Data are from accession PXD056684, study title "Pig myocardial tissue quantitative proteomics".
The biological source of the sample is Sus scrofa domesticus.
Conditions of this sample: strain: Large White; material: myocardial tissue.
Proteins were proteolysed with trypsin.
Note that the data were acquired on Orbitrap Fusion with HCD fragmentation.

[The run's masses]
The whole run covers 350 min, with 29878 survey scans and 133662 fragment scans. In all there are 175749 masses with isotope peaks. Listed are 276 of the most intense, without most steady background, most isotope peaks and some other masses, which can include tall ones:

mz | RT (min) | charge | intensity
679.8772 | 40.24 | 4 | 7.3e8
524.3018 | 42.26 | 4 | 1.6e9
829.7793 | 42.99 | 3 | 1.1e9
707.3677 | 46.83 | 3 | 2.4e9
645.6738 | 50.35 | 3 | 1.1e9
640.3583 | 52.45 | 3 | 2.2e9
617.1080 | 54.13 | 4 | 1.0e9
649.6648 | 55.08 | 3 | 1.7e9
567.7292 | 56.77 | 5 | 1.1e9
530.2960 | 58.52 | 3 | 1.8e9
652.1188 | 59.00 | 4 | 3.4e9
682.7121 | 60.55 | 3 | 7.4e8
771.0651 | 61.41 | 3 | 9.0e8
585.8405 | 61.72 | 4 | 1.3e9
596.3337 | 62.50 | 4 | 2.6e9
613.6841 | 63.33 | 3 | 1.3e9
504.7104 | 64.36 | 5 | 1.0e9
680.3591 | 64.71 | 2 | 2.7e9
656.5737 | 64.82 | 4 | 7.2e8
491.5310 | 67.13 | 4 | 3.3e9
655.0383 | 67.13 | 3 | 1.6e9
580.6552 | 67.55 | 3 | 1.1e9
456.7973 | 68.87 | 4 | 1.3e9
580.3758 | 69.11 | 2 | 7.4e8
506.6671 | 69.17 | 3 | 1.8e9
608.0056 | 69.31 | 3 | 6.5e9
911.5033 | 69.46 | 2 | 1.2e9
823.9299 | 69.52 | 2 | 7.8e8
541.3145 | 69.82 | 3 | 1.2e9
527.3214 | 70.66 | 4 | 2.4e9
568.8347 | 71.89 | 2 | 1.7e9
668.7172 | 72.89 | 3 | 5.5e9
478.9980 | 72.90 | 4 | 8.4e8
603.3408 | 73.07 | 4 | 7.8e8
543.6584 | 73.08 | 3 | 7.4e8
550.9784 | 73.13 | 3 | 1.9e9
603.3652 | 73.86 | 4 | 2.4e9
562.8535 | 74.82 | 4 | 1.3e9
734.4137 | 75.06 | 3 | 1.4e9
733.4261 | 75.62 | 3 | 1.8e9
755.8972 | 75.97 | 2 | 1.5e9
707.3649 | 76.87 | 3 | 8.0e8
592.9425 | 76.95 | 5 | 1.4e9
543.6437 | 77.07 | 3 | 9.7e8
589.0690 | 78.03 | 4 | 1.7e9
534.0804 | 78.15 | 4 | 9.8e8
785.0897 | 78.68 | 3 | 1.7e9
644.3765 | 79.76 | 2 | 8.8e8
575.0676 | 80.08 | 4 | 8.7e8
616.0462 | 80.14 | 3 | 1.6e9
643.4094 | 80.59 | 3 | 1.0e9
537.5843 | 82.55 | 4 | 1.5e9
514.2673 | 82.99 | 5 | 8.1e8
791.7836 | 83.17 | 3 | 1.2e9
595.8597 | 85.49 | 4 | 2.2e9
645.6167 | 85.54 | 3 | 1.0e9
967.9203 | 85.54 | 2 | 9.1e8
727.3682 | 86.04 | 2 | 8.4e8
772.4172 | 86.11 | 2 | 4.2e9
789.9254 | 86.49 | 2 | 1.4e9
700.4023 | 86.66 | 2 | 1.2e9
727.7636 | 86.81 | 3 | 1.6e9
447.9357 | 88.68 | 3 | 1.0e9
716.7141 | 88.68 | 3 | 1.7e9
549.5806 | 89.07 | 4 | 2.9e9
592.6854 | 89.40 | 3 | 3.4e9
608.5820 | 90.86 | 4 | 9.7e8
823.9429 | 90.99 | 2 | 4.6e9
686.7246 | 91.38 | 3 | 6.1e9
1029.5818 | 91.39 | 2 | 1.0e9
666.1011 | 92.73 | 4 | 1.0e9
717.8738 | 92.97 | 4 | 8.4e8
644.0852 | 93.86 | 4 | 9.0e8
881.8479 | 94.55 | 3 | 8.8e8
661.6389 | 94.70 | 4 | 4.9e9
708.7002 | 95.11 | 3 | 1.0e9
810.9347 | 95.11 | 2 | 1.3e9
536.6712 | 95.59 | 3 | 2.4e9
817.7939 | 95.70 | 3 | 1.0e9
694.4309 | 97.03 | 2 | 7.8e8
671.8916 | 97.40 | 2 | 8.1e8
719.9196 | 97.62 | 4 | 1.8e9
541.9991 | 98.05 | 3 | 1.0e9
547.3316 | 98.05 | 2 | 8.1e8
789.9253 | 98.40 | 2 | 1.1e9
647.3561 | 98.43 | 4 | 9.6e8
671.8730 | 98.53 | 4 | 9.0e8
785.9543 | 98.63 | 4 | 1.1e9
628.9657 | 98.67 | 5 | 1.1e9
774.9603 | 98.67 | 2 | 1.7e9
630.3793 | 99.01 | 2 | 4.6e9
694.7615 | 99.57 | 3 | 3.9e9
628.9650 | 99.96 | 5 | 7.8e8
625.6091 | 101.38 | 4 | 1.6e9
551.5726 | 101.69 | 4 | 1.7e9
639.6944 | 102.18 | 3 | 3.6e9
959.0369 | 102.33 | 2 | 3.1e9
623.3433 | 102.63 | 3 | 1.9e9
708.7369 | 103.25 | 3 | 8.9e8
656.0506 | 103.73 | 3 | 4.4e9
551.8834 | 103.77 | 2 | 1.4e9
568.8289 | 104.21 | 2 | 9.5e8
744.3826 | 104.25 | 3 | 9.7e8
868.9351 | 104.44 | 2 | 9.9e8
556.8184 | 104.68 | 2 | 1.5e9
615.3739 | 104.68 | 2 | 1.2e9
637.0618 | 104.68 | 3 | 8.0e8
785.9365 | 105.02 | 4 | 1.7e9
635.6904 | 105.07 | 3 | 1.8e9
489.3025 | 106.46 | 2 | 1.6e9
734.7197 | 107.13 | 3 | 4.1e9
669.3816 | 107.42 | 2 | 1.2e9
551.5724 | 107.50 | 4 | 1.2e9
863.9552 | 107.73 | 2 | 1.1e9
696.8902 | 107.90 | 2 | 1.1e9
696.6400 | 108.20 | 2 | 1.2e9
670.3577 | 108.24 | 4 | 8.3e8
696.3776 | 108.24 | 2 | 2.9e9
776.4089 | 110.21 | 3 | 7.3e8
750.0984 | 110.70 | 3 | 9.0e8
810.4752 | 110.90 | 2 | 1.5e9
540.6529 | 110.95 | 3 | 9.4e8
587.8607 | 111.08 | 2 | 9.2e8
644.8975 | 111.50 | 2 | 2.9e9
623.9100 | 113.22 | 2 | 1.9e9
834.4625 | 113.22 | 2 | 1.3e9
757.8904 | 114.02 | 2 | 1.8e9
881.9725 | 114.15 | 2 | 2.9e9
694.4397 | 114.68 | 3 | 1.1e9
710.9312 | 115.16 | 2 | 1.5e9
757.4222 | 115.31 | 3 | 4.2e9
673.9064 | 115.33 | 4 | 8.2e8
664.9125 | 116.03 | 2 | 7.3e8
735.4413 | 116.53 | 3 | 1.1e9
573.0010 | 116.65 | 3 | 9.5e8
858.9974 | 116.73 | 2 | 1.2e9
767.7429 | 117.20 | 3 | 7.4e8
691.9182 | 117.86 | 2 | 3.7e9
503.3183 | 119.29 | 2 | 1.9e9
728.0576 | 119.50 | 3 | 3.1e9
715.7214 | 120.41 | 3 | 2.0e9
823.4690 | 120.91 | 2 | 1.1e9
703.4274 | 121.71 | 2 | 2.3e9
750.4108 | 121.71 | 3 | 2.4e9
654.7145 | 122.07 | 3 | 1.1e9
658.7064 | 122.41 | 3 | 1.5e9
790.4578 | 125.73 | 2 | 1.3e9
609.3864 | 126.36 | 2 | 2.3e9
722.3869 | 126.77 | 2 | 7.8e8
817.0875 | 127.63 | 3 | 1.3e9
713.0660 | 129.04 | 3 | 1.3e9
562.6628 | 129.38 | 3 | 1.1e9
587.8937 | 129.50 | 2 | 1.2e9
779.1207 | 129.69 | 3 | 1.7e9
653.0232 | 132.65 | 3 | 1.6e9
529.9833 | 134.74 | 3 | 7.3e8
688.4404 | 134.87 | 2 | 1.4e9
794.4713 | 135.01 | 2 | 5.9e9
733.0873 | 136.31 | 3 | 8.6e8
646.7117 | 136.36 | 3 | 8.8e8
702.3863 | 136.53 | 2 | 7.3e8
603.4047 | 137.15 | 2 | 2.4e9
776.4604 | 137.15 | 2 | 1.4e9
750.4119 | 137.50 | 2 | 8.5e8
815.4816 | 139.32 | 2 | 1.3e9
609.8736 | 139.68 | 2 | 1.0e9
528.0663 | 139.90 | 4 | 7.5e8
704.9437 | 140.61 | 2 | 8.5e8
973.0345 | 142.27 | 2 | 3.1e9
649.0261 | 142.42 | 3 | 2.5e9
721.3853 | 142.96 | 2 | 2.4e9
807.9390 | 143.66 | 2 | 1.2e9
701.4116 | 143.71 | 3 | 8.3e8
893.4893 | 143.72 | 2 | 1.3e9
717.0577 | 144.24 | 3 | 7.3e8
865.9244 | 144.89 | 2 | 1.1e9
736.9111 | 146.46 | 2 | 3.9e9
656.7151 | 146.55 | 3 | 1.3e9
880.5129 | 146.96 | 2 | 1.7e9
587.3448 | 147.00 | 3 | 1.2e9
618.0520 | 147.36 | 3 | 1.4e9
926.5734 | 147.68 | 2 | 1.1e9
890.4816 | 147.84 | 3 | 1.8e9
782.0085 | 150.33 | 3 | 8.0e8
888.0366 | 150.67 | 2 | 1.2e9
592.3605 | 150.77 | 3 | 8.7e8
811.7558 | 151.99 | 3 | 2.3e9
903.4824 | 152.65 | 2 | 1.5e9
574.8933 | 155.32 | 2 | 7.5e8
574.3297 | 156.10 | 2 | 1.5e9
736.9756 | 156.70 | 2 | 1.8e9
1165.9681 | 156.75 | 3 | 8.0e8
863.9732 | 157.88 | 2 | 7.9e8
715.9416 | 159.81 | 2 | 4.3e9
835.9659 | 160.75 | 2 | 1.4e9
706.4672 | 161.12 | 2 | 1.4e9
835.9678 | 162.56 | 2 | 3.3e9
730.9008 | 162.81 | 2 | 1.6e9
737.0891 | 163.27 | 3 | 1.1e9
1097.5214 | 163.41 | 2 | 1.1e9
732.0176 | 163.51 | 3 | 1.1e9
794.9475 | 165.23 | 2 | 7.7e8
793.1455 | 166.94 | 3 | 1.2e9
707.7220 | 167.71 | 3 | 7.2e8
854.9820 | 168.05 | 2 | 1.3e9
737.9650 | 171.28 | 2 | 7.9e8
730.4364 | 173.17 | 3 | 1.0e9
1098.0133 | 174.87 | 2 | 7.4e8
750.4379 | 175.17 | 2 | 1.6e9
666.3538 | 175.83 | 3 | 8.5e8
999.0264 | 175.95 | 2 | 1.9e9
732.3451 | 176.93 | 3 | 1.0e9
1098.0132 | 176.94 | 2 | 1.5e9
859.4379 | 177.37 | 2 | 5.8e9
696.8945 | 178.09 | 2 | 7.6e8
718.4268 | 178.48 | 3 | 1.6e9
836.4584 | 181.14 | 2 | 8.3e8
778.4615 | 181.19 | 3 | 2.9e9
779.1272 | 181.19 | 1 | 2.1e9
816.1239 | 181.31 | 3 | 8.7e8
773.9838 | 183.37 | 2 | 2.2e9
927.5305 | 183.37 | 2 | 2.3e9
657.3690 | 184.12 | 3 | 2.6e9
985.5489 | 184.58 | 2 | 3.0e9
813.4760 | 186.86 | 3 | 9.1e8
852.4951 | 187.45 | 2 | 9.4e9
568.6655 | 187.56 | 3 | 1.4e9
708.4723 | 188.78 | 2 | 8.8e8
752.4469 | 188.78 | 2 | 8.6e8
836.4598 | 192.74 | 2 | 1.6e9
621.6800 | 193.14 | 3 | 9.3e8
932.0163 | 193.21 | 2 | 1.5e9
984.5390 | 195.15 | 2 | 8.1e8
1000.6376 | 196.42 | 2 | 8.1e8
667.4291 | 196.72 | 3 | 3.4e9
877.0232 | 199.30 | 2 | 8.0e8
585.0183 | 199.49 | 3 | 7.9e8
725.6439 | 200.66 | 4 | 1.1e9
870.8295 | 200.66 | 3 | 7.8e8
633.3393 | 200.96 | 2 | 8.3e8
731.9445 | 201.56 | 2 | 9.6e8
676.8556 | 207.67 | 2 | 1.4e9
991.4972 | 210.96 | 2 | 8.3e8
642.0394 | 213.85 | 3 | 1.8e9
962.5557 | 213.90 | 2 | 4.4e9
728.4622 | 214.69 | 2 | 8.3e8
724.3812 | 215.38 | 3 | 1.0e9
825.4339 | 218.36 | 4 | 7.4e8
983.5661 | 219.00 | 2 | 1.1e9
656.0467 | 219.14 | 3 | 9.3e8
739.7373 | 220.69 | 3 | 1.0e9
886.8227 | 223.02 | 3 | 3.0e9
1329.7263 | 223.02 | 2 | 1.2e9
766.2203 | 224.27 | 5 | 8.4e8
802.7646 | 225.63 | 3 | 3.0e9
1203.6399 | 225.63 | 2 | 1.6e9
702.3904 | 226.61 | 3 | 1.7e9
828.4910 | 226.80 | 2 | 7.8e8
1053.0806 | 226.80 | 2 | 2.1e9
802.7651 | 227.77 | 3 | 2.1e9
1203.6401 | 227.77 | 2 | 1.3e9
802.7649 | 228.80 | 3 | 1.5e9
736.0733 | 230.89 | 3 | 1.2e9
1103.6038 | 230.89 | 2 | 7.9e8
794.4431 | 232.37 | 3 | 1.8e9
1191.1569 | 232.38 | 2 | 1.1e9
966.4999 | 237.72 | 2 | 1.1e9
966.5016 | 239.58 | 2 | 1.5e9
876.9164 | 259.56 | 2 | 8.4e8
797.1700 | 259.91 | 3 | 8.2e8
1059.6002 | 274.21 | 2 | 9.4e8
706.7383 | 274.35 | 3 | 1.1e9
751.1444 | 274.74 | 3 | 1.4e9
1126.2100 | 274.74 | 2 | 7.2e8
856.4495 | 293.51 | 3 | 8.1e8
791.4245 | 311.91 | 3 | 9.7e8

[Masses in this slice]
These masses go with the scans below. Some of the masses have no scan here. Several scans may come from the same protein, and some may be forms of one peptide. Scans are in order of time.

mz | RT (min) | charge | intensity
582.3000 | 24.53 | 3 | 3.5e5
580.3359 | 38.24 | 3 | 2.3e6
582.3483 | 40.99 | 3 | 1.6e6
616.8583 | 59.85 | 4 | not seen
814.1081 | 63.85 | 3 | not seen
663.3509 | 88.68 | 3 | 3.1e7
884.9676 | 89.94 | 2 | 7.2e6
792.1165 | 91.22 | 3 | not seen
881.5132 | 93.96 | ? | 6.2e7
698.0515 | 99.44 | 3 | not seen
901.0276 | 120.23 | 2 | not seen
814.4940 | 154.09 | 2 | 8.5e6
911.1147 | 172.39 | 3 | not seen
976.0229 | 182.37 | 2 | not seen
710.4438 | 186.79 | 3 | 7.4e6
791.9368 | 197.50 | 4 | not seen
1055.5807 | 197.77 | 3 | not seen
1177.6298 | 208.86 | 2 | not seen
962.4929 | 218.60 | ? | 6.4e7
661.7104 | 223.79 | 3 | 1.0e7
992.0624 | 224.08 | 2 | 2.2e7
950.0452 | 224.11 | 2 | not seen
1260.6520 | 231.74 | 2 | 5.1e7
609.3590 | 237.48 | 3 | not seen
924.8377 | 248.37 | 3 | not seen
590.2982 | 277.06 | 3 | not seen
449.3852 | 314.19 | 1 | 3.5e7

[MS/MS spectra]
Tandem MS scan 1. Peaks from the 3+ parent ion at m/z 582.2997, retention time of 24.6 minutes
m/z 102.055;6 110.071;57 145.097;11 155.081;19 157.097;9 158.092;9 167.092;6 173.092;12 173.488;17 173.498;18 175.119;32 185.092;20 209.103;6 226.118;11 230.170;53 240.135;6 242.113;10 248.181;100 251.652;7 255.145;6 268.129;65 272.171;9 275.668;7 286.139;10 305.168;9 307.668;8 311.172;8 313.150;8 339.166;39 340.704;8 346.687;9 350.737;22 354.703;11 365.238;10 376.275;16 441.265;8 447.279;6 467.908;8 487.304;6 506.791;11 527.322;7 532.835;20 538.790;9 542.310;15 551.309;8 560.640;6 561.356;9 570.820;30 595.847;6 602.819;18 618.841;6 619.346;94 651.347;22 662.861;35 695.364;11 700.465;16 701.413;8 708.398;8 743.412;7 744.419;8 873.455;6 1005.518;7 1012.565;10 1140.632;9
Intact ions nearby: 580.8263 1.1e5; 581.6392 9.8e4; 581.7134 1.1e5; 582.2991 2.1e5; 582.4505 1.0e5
What it could be:
  (+42.01)-AATASPGAGGM(+15.99)DAK(+229.16)PR - near certain
From: Mitochondrial 2-oxoglutarate/malate carrier protein (SLC25A11, A0A0B8RT73)
Peak annotations:
619.346  y11-CH4SO++
268.129  b3-H2O
230.170  tag ion
339.166  b4-H2O
175.119  y1
570.820  y10-CH4SO++
350.737  y4++
651.347  y11++
185.092  b2
602.819  y10++
700.465  y4
226.118  internal PGA
506.791  y8-CH4SO++
242.113  internal SPG
286.139  b3
158.092  y1-NH3
538.790  y8++
1140.632  y10-CH4SO
272.171  y2
157.097  a2
313.150  internal ASPG
255.145  y2-NH3

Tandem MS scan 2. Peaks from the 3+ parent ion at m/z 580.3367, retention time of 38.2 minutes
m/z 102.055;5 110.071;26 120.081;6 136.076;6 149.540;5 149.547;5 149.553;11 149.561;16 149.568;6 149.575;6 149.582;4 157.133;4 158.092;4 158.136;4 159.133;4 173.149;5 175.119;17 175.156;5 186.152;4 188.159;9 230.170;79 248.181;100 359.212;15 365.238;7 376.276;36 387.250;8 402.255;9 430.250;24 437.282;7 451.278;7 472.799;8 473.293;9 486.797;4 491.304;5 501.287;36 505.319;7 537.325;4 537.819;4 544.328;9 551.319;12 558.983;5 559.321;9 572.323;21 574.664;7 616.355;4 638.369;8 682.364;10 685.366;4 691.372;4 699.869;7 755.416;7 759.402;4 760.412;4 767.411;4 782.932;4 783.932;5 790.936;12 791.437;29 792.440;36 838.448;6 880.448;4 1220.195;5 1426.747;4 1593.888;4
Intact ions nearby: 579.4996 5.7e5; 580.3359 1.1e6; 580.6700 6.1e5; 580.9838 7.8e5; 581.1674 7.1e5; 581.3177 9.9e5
What it could be:
  (+229.16)-GK(+229.16)EQAEFDK(+229.16) - near certain
From: IF rod domain-containing protein (A0A8D1IC22)
Peak annotations:
230.170  tag ion
376.276  y1
551.319  b6++
682.364  b8++
473.293  y2-H2O
387.250  b3++
638.369  y3
451.278  b4++
574.664  p-NH3+++
120.081  imm(F)
838.448  y5
102.055  imm(E)
491.304  y2
767.411  y4
486.797  b5++

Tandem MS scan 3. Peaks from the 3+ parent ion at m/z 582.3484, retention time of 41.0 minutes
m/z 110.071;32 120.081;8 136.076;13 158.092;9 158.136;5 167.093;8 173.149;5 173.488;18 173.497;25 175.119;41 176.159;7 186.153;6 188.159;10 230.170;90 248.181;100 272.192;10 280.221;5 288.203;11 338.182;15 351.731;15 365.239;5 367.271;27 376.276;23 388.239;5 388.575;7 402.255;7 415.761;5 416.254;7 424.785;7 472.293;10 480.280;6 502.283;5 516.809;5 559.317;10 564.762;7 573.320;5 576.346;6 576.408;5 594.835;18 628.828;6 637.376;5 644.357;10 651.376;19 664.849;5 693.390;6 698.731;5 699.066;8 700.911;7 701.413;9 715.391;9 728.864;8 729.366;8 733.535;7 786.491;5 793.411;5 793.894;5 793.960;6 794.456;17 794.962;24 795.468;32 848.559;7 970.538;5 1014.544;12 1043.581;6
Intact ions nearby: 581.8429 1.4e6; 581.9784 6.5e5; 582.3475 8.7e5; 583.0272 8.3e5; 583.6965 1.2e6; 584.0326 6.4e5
What it could be:
  (+229.16)-K(+229.16)DEQTGAIVVAR - near certain
From: MAGUK p55 subfamily member 7 (MPP7, A0A8D0Q0D9)
Peak annotations:
230.170  tag ion
175.119  y1
651.376  b8++
594.835  b7++
351.731  b2++
559.317  b6++
158.092  y1-NH3
701.413  b9++ isotope
700.911  b9++
416.254  b3++
576.346  p-H2O+++
480.280  b4++
1043.581  y10
786.491  y8
Apparently also in the isolation window: (+229.16)-SNAAAAALDK(+229.16)K(+229.16) (3+, m/z 583.03): y1 376.276, b3 502.283, b4 573.320, b5 644.357, b6 715.391, y2 733.535, y3 848.559, b9 1014.544

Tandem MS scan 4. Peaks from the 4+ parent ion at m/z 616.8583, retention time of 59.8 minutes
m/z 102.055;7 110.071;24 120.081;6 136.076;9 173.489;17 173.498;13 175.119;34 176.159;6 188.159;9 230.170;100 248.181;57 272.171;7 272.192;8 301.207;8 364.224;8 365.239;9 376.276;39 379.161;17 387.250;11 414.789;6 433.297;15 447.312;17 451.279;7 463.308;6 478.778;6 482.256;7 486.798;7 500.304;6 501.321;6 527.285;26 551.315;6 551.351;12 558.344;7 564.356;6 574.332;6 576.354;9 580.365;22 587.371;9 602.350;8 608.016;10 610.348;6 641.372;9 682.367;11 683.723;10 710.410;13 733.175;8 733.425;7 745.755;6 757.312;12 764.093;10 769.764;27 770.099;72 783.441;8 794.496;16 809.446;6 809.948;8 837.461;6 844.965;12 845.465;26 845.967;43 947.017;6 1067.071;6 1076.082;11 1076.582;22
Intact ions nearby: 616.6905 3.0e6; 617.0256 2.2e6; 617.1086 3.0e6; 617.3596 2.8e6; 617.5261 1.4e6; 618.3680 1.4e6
Relative to scan 2, the neutral mass is about 725.42 Da heavier. The peaks in common include that scan's b3++, b4++, b5++, b6++ and b8++.
What it could be:
  (+229.16)-GK(+229.16)EQAEFDK(+229.16)TVQLQR - near certain
From: IF rod domain-containing protein (A0A8D1IC22)
Peak annotations:
230.170  tag ion
175.119  y1
551.351  y7++
682.367  b8++
387.250  b3++
683.723  b12+++
608.016  b10+++
451.279  b4++
486.798  b5++
102.055  imm(E)
120.081  imm(F)
574.332  b9+++
551.315  b6++
837.461  y12-H2O++

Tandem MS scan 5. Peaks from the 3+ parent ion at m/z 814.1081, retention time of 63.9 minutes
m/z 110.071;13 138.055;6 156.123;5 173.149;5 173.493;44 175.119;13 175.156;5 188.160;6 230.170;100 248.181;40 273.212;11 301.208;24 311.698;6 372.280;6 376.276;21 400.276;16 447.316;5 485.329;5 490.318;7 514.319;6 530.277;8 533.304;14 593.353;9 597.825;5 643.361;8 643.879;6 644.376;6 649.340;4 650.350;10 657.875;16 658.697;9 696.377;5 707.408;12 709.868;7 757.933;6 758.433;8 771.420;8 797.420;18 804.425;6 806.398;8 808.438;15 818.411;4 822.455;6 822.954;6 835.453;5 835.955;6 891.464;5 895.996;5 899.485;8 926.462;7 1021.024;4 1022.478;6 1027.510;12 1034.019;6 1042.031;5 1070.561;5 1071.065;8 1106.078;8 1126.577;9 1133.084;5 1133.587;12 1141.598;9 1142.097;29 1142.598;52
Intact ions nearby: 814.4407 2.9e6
What it could be:
  (+229.16)-AVNEQGK(+229.16)EVTEFC(+57.02)NK(+229.16) - near certain
From: Prostaglandin E synthase 2 (A0A8D1SPP1)
Peak annotations:
230.170  tag ion
301.208  b1
376.276  y1
797.420  y4
400.276  b2
657.875  b8++
808.438  p-NH3+++
707.408  b9++
1027.510  y6
273.212  a1
650.350  y3
1126.577  y7
593.353  b7++
1071.065  y14++ isotope
643.361  b4
758.433  b10++ isotope
899.485  y11++
771.420  b5
490.318  y2
926.462  y5
757.933  b10++
822.954  b11++ isotope
835.955  y10++ isotope
372.280  a2
822.455  b11++
514.319  b3
835.453  y10++
895.996  b12++
1070.561  y14++
1021.024  y13++

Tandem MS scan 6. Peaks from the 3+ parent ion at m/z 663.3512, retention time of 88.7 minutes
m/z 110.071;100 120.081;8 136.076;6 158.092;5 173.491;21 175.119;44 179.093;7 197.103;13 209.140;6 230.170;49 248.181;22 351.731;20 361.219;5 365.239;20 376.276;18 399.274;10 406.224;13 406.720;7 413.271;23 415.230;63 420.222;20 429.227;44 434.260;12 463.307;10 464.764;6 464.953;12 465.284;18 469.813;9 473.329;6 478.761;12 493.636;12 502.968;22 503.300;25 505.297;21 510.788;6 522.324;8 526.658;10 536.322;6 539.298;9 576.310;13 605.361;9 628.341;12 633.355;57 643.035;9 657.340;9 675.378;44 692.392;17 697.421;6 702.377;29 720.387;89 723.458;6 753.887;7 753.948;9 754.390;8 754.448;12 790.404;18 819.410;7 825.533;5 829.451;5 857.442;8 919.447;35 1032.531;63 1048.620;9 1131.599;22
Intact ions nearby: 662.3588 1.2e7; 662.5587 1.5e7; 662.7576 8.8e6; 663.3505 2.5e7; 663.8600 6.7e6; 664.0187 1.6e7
What it could be:
  (+229.16)-GFAQSHVLEDVSQSVR - near certain
From: IF rod domain-containing protein (A0A8D1IC22)
Peak annotations:
110.071  imm(H)
720.387  b5
1032.531  y9
633.355  b4
230.170  tag ion
429.227  b6++
675.378  y6
175.119  y1
919.447  y8
702.377  b5-H2O
1131.599  y10
505.297  b3
420.222  b6-H2O++
790.404  y7
692.392  a5
576.310  y5
434.260  b2
478.761  b7++
657.340  b10++
605.361  a4
120.081  imm(F)
857.442  b6
158.092  y1-NH3
361.219  y3
829.451  a6

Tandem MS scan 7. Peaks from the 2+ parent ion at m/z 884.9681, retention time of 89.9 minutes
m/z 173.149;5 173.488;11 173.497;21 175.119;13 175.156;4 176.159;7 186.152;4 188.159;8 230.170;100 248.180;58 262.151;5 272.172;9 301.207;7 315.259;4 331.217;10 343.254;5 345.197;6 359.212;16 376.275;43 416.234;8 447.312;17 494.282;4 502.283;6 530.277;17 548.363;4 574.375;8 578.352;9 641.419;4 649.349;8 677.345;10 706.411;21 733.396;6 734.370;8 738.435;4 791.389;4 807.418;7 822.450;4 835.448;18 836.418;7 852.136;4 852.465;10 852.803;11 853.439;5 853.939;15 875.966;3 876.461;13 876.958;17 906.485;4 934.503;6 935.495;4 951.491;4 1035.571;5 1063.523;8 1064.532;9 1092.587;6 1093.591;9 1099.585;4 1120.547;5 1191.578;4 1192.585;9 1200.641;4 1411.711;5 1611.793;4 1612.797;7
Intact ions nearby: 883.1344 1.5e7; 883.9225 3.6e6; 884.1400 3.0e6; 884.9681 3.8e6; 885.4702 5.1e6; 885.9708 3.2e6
What it could be:
  (+229.16)-EGNFGTVEGAMAK(+229.16) - near certain
From: Prostaglandin E synthase 2 (A0A8D1SPP1)
Peak annotations:
230.170  tag ion
376.275  y1
706.411  y5
835.448  y6
530.277  b3
447.312  y2
876.958  p-NH3++ isotope
359.212  b1
876.461  p-NH3++
331.217  a1
677.345  b4
1064.532  b8 isotope
578.352  y3
734.370  b5
1063.523  b8
649.349  a4
416.234  b2
1092.587  y9
502.283  a3
1120.547  b9
1035.571  y8
1191.578  b10
875.966  p-H2O++

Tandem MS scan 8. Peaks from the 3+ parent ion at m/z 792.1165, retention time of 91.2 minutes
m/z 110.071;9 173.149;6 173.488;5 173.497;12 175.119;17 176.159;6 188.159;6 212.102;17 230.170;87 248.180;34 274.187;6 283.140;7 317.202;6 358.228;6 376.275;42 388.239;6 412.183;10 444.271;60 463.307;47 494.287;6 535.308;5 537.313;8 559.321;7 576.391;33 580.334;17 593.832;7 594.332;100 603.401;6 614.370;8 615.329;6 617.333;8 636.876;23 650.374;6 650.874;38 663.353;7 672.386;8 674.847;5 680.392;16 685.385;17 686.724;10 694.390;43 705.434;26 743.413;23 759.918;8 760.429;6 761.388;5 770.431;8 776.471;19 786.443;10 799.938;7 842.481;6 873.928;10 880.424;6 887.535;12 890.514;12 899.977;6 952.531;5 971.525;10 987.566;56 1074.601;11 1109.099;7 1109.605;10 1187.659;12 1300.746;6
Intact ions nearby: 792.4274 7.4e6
What it could be:
  (+229.16)-QK(+229.16)GDWNLSPNAEISK(+229.16) - near certain
From: D-aspartate oxidase (DDO, A3KCL7)
Peak annotations:
594.332  b6++
230.170  tag ion
444.271  b4++
987.566  y7
463.307  y2
694.390  b8++
376.275  y1
650.874  b7++
576.391  y3
705.434  y4
776.471  y5
685.385  b8-H2O++
212.102  internal PN
1187.659  b6
890.514  y6
887.535  b4
1074.601  y8
412.183  internal PNAE
786.443  p-NH3+++
537.313  b5++
799.938  b10++
283.140  internal PNA
1300.746  b7
358.228  b1
899.977  b12++
494.287  y7++

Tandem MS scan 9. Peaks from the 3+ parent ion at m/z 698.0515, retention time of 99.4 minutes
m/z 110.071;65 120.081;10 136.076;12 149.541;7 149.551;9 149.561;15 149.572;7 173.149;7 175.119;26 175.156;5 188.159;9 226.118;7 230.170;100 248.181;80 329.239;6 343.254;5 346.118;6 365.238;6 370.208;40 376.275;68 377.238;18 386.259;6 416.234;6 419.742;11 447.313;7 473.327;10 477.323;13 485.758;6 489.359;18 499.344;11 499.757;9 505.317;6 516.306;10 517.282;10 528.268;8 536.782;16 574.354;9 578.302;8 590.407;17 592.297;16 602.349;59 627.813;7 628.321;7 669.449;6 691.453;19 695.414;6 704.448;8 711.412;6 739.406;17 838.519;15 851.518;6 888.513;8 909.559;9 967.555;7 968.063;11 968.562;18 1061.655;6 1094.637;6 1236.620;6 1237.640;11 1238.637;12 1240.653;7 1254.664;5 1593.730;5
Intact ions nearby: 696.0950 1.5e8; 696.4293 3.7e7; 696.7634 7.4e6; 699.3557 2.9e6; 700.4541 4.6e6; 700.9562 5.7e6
What it could be:
  (+229.16)-FPQHVC(+57.02)GQAFTTLK(+229.16) - near certain
From: D-aspartate oxidase (DDO, A3KCL7)
Peak annotations:
230.170  tag ion
376.275  y1
110.071  imm(H)
602.349  b3
370.208  b4++
691.453  y4
377.238  b1
489.359  y2
739.406  b4
590.407  y3
592.297  b8++
838.519  y5
1238.637  y9-NH3 isotope
419.742  b5++
1237.640  y9-NH3
120.081  imm(F)
574.354  a3
909.559  y6
499.757  b6++
528.268  b7++
628.321  b9++ isotope
627.813  b9++
226.118  internal PQ
346.118  internal C(+57.02)GQ
1236.620  b9-H2O
711.412  a4
1094.637  y8
1254.664  y9

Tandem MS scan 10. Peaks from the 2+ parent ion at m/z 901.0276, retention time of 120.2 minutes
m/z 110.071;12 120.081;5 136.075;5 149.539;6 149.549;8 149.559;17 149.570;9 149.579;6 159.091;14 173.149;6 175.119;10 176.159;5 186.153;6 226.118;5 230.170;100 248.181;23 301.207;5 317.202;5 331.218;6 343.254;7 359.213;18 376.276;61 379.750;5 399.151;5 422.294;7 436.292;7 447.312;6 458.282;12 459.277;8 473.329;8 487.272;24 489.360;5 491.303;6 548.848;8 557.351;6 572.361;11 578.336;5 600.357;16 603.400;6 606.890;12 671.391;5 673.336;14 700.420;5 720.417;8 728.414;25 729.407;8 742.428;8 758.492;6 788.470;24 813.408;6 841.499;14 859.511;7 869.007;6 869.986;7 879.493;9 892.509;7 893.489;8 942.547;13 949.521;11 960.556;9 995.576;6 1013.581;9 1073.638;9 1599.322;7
What it could be:
  (+229.16)-EQIQLTAPLSDK(+229.16) - near certain
From: IF rod domain-containing protein (A0A8D1IC22)
Peak annotations:
230.170  tag ion
376.276  y1
728.414  b4
487.272  b2
788.470  y5
359.213  b1
600.357  b3
841.499  b5
942.547  b6
572.361  a3
960.556  y7
1013.581  b7
1073.638  y8
459.277  a2
859.511  y6
892.509  p-NH3++
331.218  a1
995.576  b7-H2O
491.303  y2
578.336  y3
700.420  a4

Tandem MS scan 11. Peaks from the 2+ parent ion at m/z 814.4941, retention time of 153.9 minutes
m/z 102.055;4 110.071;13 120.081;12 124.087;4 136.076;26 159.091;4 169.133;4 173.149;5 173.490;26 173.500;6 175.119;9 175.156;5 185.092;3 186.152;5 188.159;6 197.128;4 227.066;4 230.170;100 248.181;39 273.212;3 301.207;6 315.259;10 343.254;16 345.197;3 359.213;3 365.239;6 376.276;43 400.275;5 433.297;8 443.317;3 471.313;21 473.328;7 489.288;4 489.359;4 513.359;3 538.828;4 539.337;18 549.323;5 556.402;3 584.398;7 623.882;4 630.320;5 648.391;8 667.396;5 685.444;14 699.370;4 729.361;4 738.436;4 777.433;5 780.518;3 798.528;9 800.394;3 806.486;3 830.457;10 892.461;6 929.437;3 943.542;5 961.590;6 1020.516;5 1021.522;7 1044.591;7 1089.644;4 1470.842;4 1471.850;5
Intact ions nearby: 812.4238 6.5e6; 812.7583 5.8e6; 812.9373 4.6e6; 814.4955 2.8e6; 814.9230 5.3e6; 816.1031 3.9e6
What it could be:
  (+229.16)-LQLTLYQYK(+229.16) - near certain
From: Prostaglandin E synthase 2 (A0A8D1SPP1)
Peak annotations:
230.170  tag ion
376.276  y1
136.076  imm(Y)
471.313  b2
539.337  y2
343.254  b1
685.444  b4
830.457  y4
315.259  a1
798.528  b5
1044.591  y6
584.398  b3
961.590  b6
943.542  y5
667.396  y3
1089.644  b7
556.402  a3
780.518  b5-H2O
443.317  a2

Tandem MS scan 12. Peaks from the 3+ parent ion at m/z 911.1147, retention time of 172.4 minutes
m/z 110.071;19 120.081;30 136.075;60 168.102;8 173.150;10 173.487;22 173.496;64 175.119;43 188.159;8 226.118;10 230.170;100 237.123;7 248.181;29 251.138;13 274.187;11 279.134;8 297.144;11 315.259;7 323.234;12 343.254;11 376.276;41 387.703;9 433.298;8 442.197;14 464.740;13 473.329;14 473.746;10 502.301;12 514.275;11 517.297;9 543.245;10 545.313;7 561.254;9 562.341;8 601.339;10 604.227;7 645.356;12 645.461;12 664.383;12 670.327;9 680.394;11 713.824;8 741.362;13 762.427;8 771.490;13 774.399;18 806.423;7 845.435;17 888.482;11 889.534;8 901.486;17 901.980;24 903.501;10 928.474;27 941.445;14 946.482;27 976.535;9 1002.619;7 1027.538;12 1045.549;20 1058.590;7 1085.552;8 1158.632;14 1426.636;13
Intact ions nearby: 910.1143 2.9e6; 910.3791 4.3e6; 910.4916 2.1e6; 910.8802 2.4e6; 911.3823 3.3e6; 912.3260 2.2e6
What it could be:
  (+229.16)-WTQEATVLFPAGMEAEAHGVSDR - near certain
From: IF rod domain-containing protein (A0A8D1IC22)
Peak annotations:
230.170  tag ion
175.119  y1
120.081  imm(F)
946.482  b6
928.474  b6-H2O
1045.549  b7
110.071  imm(H)
774.399  b4
845.435  b5
1158.632  b8
941.445  y9
741.362  y7
1426.636  y14
1027.538  b7-H2O
645.356  b3
226.118  internal PAG
670.327  y6
517.297  b2
713.824  y14++
Apparently also in the isolation window: (+229.16)-TVDNFVALATGEK(+229.16) (2+, m/z 912.02): y1 376.276, b3 545.313, y3 562.341, b5 806.423, b7 976.535

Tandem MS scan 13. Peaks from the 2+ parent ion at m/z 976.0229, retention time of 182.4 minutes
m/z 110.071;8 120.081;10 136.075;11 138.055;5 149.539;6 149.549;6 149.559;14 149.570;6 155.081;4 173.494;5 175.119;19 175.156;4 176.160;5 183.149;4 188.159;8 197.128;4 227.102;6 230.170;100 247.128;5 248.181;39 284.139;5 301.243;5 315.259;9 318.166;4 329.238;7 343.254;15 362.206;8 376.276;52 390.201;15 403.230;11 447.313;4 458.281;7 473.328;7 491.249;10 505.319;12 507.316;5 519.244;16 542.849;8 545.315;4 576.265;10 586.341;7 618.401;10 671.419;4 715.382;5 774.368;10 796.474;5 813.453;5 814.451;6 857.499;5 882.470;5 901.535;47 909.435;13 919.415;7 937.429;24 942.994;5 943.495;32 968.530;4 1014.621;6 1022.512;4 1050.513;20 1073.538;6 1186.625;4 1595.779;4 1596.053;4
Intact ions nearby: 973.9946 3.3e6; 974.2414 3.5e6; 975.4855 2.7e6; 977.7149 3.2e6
What it could be:
  (+229.16)-C(+57.02)EGPTYLPWLEK(+229.16) - near certain
From: D-aspartate oxidase (DDO, A3KCL7)
Peak annotations:
230.170  tag ion
376.276  y1
901.535  y5
937.429  b6
1050.513  b7
519.244  b2
390.201  b1
909.435  a6
505.319  y2
136.075  imm(Y)
576.265  b3
491.249  a2
618.401  y3
774.368  b5
362.206  a1
919.415  b6-H2O
1014.621  y6
1022.512  a7

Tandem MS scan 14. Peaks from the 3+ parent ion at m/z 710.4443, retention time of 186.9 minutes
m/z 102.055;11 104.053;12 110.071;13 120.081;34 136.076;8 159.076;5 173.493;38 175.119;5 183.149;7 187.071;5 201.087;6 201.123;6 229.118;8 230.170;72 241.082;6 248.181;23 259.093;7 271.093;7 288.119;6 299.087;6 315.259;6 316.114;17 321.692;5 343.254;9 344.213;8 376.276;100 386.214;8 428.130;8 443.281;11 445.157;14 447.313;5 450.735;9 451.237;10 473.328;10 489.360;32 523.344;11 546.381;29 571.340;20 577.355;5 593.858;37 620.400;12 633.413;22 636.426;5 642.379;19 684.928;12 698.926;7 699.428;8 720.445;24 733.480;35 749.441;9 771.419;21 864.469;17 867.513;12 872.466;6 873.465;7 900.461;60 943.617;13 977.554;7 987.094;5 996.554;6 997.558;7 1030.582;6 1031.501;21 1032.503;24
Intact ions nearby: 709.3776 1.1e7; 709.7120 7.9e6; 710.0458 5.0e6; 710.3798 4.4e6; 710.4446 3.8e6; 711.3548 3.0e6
What it could be:
  (+229.16)-LLEEK(+229.16)DPIPLFK(+229.16) - near certain
From: Large ribosomal subunit protein bL28m (A0A8D1SPH3)
Peak annotations:
376.276  y1
230.170  tag ion
593.858  b6++
733.480  y4
120.081  imm(F)
642.379  b7++
943.617  y6
102.055  imm(E)
523.344  y2
343.254  b1
699.428  b8++ isotope
698.926  b8++
315.259  a1
636.426  y3
Apparently also in the isolation window: (+229.16)-NVQAEEMVEFSSGLK(+229.16) (3+, m/z 709.38): b2 443.281, y2 489.360, y3 546.381, b3 571.340, y4 633.413, y5 720.445, b5 771.419, y6 867.513, b6 900.461, y7 996.554, b7 1031.501

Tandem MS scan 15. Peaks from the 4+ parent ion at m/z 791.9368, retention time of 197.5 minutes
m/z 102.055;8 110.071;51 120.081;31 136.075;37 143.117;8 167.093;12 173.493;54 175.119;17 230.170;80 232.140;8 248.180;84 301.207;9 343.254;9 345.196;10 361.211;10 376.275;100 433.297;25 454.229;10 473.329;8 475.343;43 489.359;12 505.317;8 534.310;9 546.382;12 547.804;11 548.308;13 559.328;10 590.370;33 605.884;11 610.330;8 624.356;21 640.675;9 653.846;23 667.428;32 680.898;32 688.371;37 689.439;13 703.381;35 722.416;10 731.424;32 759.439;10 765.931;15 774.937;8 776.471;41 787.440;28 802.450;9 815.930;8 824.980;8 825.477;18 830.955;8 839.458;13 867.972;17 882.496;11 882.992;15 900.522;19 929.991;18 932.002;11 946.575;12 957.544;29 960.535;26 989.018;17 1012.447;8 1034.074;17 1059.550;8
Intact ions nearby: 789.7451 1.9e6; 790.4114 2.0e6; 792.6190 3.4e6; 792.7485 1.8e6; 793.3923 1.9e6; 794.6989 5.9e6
What it could be:
  (+229.16)-MK(+229.16)EELSALTSEGQGGLEGISVDVK(+229.16) - near certain
From: IF rod domain-containing protein (A0A8D1IC22)
Peak annotations:
376.275  y1
230.170  tag ion
475.343  y2
776.471  y5
590.370  y3
731.424  b9++
680.898  b8++
787.440  p-H2O++++
624.356  b7++
989.018  b15++
867.972  b12++
765.931  b10-H2O++
689.439  y4
839.458  b11++
946.575  y7
932.002  b13++
759.439  y5-NH3
361.211  b1
722.416  b9-H2O++
774.937  b10++
102.055  imm(E)

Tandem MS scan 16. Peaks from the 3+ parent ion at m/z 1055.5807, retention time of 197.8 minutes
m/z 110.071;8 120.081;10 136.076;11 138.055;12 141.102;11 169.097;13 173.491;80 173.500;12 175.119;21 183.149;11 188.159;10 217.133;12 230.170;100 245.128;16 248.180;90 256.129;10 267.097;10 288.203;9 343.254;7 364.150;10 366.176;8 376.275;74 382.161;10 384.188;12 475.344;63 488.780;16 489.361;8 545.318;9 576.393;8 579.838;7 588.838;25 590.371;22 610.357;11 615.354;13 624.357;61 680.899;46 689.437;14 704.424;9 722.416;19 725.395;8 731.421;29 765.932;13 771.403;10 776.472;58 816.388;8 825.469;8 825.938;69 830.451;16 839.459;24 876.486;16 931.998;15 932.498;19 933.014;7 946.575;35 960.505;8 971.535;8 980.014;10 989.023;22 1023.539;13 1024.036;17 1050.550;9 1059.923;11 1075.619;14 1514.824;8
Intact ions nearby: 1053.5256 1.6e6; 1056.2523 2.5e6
The same neutral mass as scan 15, at another charge and at about the same time. Shared peaks include scan 15's b13++, b15++, y1, y2, y3, y4, y5 and y7.
What it could be:
  (+229.16)-MK(+229.16)EELSALTSEGQGGLEGISVDVK(+229.16) - near certain
From: IF rod domain-containing protein (A0A8D1IC22)
Peak annotations:
230.170  tag ion
376.275  y1
475.344  y2
624.357  b7++
776.472  y5
680.899  b8++
946.575  y7
731.421  b9++
588.838  b6++
839.459  b11++
590.371  y3
989.023  b15++
722.416  b9-H2O++
932.498  b13++ isotope
488.780  b4++
830.451  b11-H2O++
931.998  b13++
1075.619  y8
689.437  y4
765.932  b10-H2O++
615.354  b7-H2O++
980.014  b15-H2O++
545.318  b5++
960.505  b14++
579.838  b6-H2O++

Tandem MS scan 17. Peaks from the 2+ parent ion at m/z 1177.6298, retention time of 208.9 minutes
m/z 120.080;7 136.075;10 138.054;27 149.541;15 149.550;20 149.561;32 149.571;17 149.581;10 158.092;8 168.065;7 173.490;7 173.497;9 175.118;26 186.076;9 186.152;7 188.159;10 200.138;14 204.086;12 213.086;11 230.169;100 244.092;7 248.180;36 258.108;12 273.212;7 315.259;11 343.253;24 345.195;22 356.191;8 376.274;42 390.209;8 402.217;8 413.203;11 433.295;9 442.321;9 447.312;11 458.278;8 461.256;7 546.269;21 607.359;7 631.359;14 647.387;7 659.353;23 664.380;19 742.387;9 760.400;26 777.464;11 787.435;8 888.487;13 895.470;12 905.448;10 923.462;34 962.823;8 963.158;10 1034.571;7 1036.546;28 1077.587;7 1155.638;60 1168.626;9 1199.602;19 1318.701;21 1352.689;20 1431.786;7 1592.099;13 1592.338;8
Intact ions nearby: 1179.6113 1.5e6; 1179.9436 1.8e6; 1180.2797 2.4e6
What it could be:
  (+229.16)-DGSGLTYIYPGIANVTLGGTR - near certain
From: D-aspartate oxidase (DDO, A3KCL7)
Peak annotations:
230.169  tag ion
1155.638  y12
923.462  b7
1036.546  b8
760.400  b6
175.118  y1
659.353  b5
345.195  b1
546.269  b4
1318.701  y13
1199.602  b9
631.359  a5
888.487  y9
895.470  a7
905.448  b7-H2O
136.075  imm(Y)
1168.626  p-H2O++
742.387  b6-H2O
158.092  y1-NH3
390.209  y4
402.217  b2
356.191  internal GIAN
1431.786  y14
461.256  a3

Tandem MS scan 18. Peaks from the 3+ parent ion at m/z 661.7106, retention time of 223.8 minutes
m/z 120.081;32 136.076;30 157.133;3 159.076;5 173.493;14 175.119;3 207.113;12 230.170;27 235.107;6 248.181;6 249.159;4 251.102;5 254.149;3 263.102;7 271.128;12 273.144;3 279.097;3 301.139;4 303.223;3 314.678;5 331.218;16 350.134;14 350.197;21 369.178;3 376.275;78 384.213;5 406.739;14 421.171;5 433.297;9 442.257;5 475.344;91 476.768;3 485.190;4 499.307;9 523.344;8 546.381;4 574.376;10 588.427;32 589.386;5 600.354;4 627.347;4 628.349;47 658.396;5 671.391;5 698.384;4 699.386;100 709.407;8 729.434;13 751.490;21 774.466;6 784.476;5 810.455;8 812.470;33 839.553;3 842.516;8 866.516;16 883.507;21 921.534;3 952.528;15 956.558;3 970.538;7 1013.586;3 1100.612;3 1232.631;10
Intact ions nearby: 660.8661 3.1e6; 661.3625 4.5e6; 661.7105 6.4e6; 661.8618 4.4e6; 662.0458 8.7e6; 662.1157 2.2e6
What it could be:
  (+229.16)-TPAEALASFDYIVK(+229.16) - near certain
From: Prostaglandin E synthase 2 (A0A8D1SPP1)
Peak annotations:
699.386  b5
475.344  y2
376.275  y1
628.349  b4
812.470  b6
588.427  y3
120.081  imm(F)
136.076  imm(Y)
230.170  tag ion
751.490  y4
883.507  b7
866.516  y5
331.218  b1
952.528  b8-H2O
350.134  internal SFD
207.113  internal SF-CO
1232.631  b10
499.307  b3
970.538  b8
263.102  internal FD
235.107  internal SF
421.171  internal ASFD
784.476  a6
671.391  a5
251.102  internal DY-CO
159.076  internal AS
600.354  a4
1100.612  y7
303.223  a1
1013.586  y6
369.178  internal PAEA
279.097  internal DY

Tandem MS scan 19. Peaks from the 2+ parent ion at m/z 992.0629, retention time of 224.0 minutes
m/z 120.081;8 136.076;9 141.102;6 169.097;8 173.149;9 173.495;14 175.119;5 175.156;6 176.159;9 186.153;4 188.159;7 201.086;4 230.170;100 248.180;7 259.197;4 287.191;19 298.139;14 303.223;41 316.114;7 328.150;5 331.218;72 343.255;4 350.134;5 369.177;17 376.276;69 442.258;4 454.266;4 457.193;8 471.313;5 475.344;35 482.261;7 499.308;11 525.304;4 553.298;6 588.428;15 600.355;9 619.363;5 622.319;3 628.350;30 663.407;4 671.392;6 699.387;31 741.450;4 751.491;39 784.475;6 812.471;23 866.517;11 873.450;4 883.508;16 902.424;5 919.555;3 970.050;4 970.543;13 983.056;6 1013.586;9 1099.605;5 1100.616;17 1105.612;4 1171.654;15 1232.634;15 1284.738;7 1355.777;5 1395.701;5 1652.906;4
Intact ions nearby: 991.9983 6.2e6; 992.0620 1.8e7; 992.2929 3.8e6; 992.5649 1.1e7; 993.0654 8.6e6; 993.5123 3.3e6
Same neutral mass as scan 18, at another charge and at about the same time. Shared peaks include scan 18's b10, y1, y2, y3, y4, y5, y6 and y7.
What it could be:
  (+229.16)-TPAEALASFDYIVK(+229.16) - near certain
From: Prostaglandin E synthase 2 (A0A8D1SPP1)
Peak annotations:
230.170  tag ion
331.218  b1
376.276  y1
303.223  a1
751.491  y4
475.344  y2
699.387  b5
628.350  b4
812.471  b6
369.177  internal PAEA
1100.616  y7
883.508  b7
1171.654  y8
588.428  y3
1232.634  b10
298.139  internal PAE
970.543  b8
866.517  y5
499.308  b3
136.076  imm(Y)
1013.586  y6
600.355  a4
169.097  internal PA
120.081  imm(F)
482.261  internal PAEAL
1284.738  y9
983.056  p-H2O++
553.298  internal PAEALA
141.102  internal PA-CO
671.392  a5
784.475  a6
1355.777  y10
350.134  internal SFD
471.313  a3
1099.605  b9-H2O
1395.701  b11
1652.906  y13
201.086  internal AE

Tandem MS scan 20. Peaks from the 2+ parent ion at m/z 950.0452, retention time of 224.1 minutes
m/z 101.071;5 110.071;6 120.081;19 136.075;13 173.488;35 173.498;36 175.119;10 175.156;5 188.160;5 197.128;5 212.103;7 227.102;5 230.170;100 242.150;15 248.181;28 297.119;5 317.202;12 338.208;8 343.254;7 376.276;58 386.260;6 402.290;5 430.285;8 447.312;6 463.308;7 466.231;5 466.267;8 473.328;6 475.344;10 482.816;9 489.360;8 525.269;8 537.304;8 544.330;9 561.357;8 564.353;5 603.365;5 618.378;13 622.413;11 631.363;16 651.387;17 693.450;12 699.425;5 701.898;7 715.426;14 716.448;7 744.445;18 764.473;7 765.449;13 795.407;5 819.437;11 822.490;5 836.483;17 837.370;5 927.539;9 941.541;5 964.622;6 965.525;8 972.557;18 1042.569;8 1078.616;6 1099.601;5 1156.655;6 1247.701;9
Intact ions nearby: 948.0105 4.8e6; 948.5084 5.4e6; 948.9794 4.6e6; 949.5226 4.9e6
What it could be:
  (+229.16)-SINSILDYISTSK(+229.16) - near certain
From: COP9 signalosome complex subunit 2 (COPS2, A0A8D1PJA4)
Peak annotations:
230.170  tag ion
376.276  y1
744.445  b5
972.557  b7
651.387  y4
631.363  b4
136.075  imm(Y)
317.202  b1
927.539  y6
544.330  b3
1042.569  y7
430.285  b2
764.473  y5
716.448  a5
463.308  y2
603.365  a4
564.353  y3
941.541  p-NH3++
402.290  a2

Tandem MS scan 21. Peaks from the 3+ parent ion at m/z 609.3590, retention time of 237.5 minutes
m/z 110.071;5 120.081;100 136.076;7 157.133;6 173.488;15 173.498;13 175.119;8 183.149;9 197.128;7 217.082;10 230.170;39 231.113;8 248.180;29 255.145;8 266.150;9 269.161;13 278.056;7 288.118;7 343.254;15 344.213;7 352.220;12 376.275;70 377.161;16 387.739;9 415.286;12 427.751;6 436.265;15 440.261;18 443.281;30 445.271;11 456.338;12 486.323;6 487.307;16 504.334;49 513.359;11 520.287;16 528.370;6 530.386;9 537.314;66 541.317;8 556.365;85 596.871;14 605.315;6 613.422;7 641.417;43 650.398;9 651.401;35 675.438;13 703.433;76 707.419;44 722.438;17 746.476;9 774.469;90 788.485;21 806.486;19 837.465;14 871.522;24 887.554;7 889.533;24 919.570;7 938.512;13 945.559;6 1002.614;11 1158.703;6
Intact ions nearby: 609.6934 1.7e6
What it could be:
  (+229.16)-GGVLFAITDAFQK(+229.16) isolated at M+1 - very likely
From: Collagen alpha-1(XV) chain (A0A480QLU3)
Peak annotations:
120.081  imm(F)
774.469  b6
556.365  b4
703.433  b5
376.275  y1
504.334  y2
230.170  tag ion
651.401  y3
443.281  b3
722.438  y4
487.307  y2-NH3
837.465  y5
938.512  y6
675.438  a5
415.286  a3
217.082  internal TD
746.476  a6
344.213  b2
288.118  internal TDA
887.554  b7
528.370  a4
486.323  y2-H2O

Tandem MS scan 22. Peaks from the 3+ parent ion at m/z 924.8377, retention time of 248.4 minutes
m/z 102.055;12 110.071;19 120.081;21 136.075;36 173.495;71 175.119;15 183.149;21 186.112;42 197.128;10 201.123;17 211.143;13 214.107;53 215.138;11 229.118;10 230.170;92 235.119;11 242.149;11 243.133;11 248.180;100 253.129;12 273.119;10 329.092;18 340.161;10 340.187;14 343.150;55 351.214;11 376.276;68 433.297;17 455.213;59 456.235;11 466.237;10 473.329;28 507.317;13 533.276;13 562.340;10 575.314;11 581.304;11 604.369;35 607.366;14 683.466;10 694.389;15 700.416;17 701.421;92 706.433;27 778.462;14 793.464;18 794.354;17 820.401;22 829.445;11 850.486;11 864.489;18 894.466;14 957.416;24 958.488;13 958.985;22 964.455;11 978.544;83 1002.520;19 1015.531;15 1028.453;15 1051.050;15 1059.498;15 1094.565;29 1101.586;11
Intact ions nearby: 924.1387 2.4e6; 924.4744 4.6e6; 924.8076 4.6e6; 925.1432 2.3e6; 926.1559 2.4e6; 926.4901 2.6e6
What it could be:
  (+229.16)-TYLVSGQPLEDIVTYYPPMK(+229.16) - near certain
From: Prostaglandin E synthase 2 (A0A8D1SPP1)
Peak annotations:
230.170  tag ion
701.421  y4
978.544  b7
376.276  y1
455.213  internal PLED
136.075  imm(Y)
604.369  y3
706.433  b4
793.464  b5
864.489  y5
340.187  internal PLE
607.366  b3
507.317  y2
102.055  imm(E)
351.214  y4++
850.486  b6
273.119  internal SGQ

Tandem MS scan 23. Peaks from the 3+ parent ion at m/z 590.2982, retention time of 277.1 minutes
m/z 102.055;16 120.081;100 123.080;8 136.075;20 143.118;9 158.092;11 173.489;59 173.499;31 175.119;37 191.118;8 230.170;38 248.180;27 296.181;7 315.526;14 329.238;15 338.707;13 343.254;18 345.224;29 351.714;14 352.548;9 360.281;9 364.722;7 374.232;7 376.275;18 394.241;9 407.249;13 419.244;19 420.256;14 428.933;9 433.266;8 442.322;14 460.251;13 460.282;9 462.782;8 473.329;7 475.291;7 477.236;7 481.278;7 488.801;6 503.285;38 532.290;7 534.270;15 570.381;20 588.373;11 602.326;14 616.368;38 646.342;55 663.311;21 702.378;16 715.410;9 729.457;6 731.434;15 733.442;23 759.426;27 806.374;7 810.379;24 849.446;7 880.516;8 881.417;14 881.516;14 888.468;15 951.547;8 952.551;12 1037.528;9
What it could be:
  (+229.16)-VMEGLEAFEDLMR - near certain
From: Prostaglandin E synthase 2 (A0A8D1SPP1)
Peak annotations:
120.081  imm(F)
646.342  b4
230.170  tag ion
175.119  y1
759.426  b5
810.379  y6
663.311  y5
419.244  y3
102.055  imm(E)
731.434  a5
329.238  b1
888.468  b6
534.270  y4
881.417  y7
158.092  y1-NH3
460.282  b2
Apparently also in the isolation window: (+229.16)-VIQYFAVIAAIGDR (3+, m/z 589.01): b2 442.322, y4 460.251, b3 570.381, y6 602.326, y7 715.410, b4 733.442, b5 880.516, b6 951.547

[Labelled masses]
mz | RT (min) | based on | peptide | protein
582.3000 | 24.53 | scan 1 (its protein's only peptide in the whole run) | (+42.01)-AATASPGAGGM(+15.99)DAK(+229.16)PR | SLC25A11 (rests on one peptide)
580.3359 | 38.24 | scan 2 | (+229.16)-GK(+229.16)EQAEFDK(+229.16) | IF rod domain-containing protein (A0A8D1IC22)
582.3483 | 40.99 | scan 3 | (+229.16)-K(+229.16)DEQTGAIVVAR | MPP7
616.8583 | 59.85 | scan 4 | (+229.16)-GK(+229.16)EQAEFDK(+229.16)TVQLQR | IF rod domain-containing protein (A0A8D1IC22)
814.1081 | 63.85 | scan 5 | (+229.16)-AVNEQGK(+229.16)EVTEFC(+57.02)NK(+229.16) | Prostaglandin E synthase 2 (A0A8D1SPP1)
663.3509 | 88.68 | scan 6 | (+229.16)-GFAQSHVLEDVSQSVR | IF rod domain-containing protein (A0A8D1IC22)
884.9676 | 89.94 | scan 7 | (+229.16)-EGNFGTVEGAMAK(+229.16) | Prostaglandin E synthase 2 (A0A8D1SPP1)
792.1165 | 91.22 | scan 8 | (+229.16)-QK(+229.16)GDWNLSPNAEISK(+229.16) | DDO
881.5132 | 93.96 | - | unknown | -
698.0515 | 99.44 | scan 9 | (+229.16)-FPQHVC(+57.02)GQAFTTLK(+229.16) | DDO
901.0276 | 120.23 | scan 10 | (+229.16)-EQIQLTAPLSDK(+229.16) | IF rod domain-containing protein (A0A8D1IC22)
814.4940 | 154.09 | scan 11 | (+229.16)-LQLTLYQYK(+229.16) | Prostaglandin E synthase 2 (A0A8D1SPP1)
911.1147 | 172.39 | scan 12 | (+229.16)-WTQEATVLFPAGMEAEAHGVSDR | IF rod domain-containing protein (A0A8D1IC22)
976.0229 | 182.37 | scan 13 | (+229.16)-C(+57.02)EGPTYLPWLEK(+229.16) | DDO
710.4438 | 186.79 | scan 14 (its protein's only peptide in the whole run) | (+229.16)-LLEEK(+229.16)DPIPLFK(+229.16) | Large ribosomal subunit protein bL28m (A0A8D1SPH3) (rests on one peptide)
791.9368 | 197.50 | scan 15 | (+229.16)-MK(+229.16)EELSALTSEGQGGLEGISVDVK(+229.16) | IF rod domain-containing protein (A0A8D1IC22)
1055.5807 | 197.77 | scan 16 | (+229.16)-MK(+229.16)EELSALTSEGQGGLEGISVDVK(+229.16) | IF rod domain-containing protein (A0A8D1IC22)
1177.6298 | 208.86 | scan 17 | (+229.16)-DGSGLTYIYPGIANVTLGGTR | DDO
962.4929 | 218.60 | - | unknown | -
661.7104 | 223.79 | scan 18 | (+229.16)-TPAEALASFDYIVK(+229.16) | Prostaglandin E synthase 2 (A0A8D1SPP1)
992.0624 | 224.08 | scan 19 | (+229.16)-TPAEALASFDYIVK(+229.16) | Prostaglandin E synthase 2 (A0A8D1SPP1)
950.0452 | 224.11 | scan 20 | (+229.16)-SINSILDYISTSK(+229.16) | COPS2
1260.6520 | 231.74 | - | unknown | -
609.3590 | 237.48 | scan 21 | (+229.16)-GGVLFAITDAFQK(+229.16) isolated at M+1 | Collagen alpha-1(XV) chain (A0A480QLU3)
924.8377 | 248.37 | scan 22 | (+229.16)-TYLVSGQPLEDIVTYYPPMK(+229.16) | Prostaglandin E synthase 2 (A0A8D1SPP1)
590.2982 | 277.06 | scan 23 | (+229.16)-VMEGLEAFEDLMR | Prostaglandin E synthase 2 (A0A8D1SPP1)
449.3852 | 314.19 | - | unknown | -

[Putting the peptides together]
- Scans 2, 4, 6, 10, 12, 15 and 16: 6 peptides of IF rod domain-containing protein (A0A8D1IC22). These scans cover residues 955-978, 1101-1116, 1266-1277, 1461-1483 and 1516-1530 of its 1561 residues.
- Scans 5, 7, 11, 18, 19, 22 and 23: 6 peptides of Prostaglandin E synthase 2 (A0A8D1SPP1). These scans cover residues 133-141, 207-241, 286-312 and 376-388 of its 408 residues.
- Scans 8, 9, 13 and 17: 4 peptides of D-aspartate oxidase (DDO, A3KCL7). These scans cover residues 127-152 and 217-252 of its 341 residues.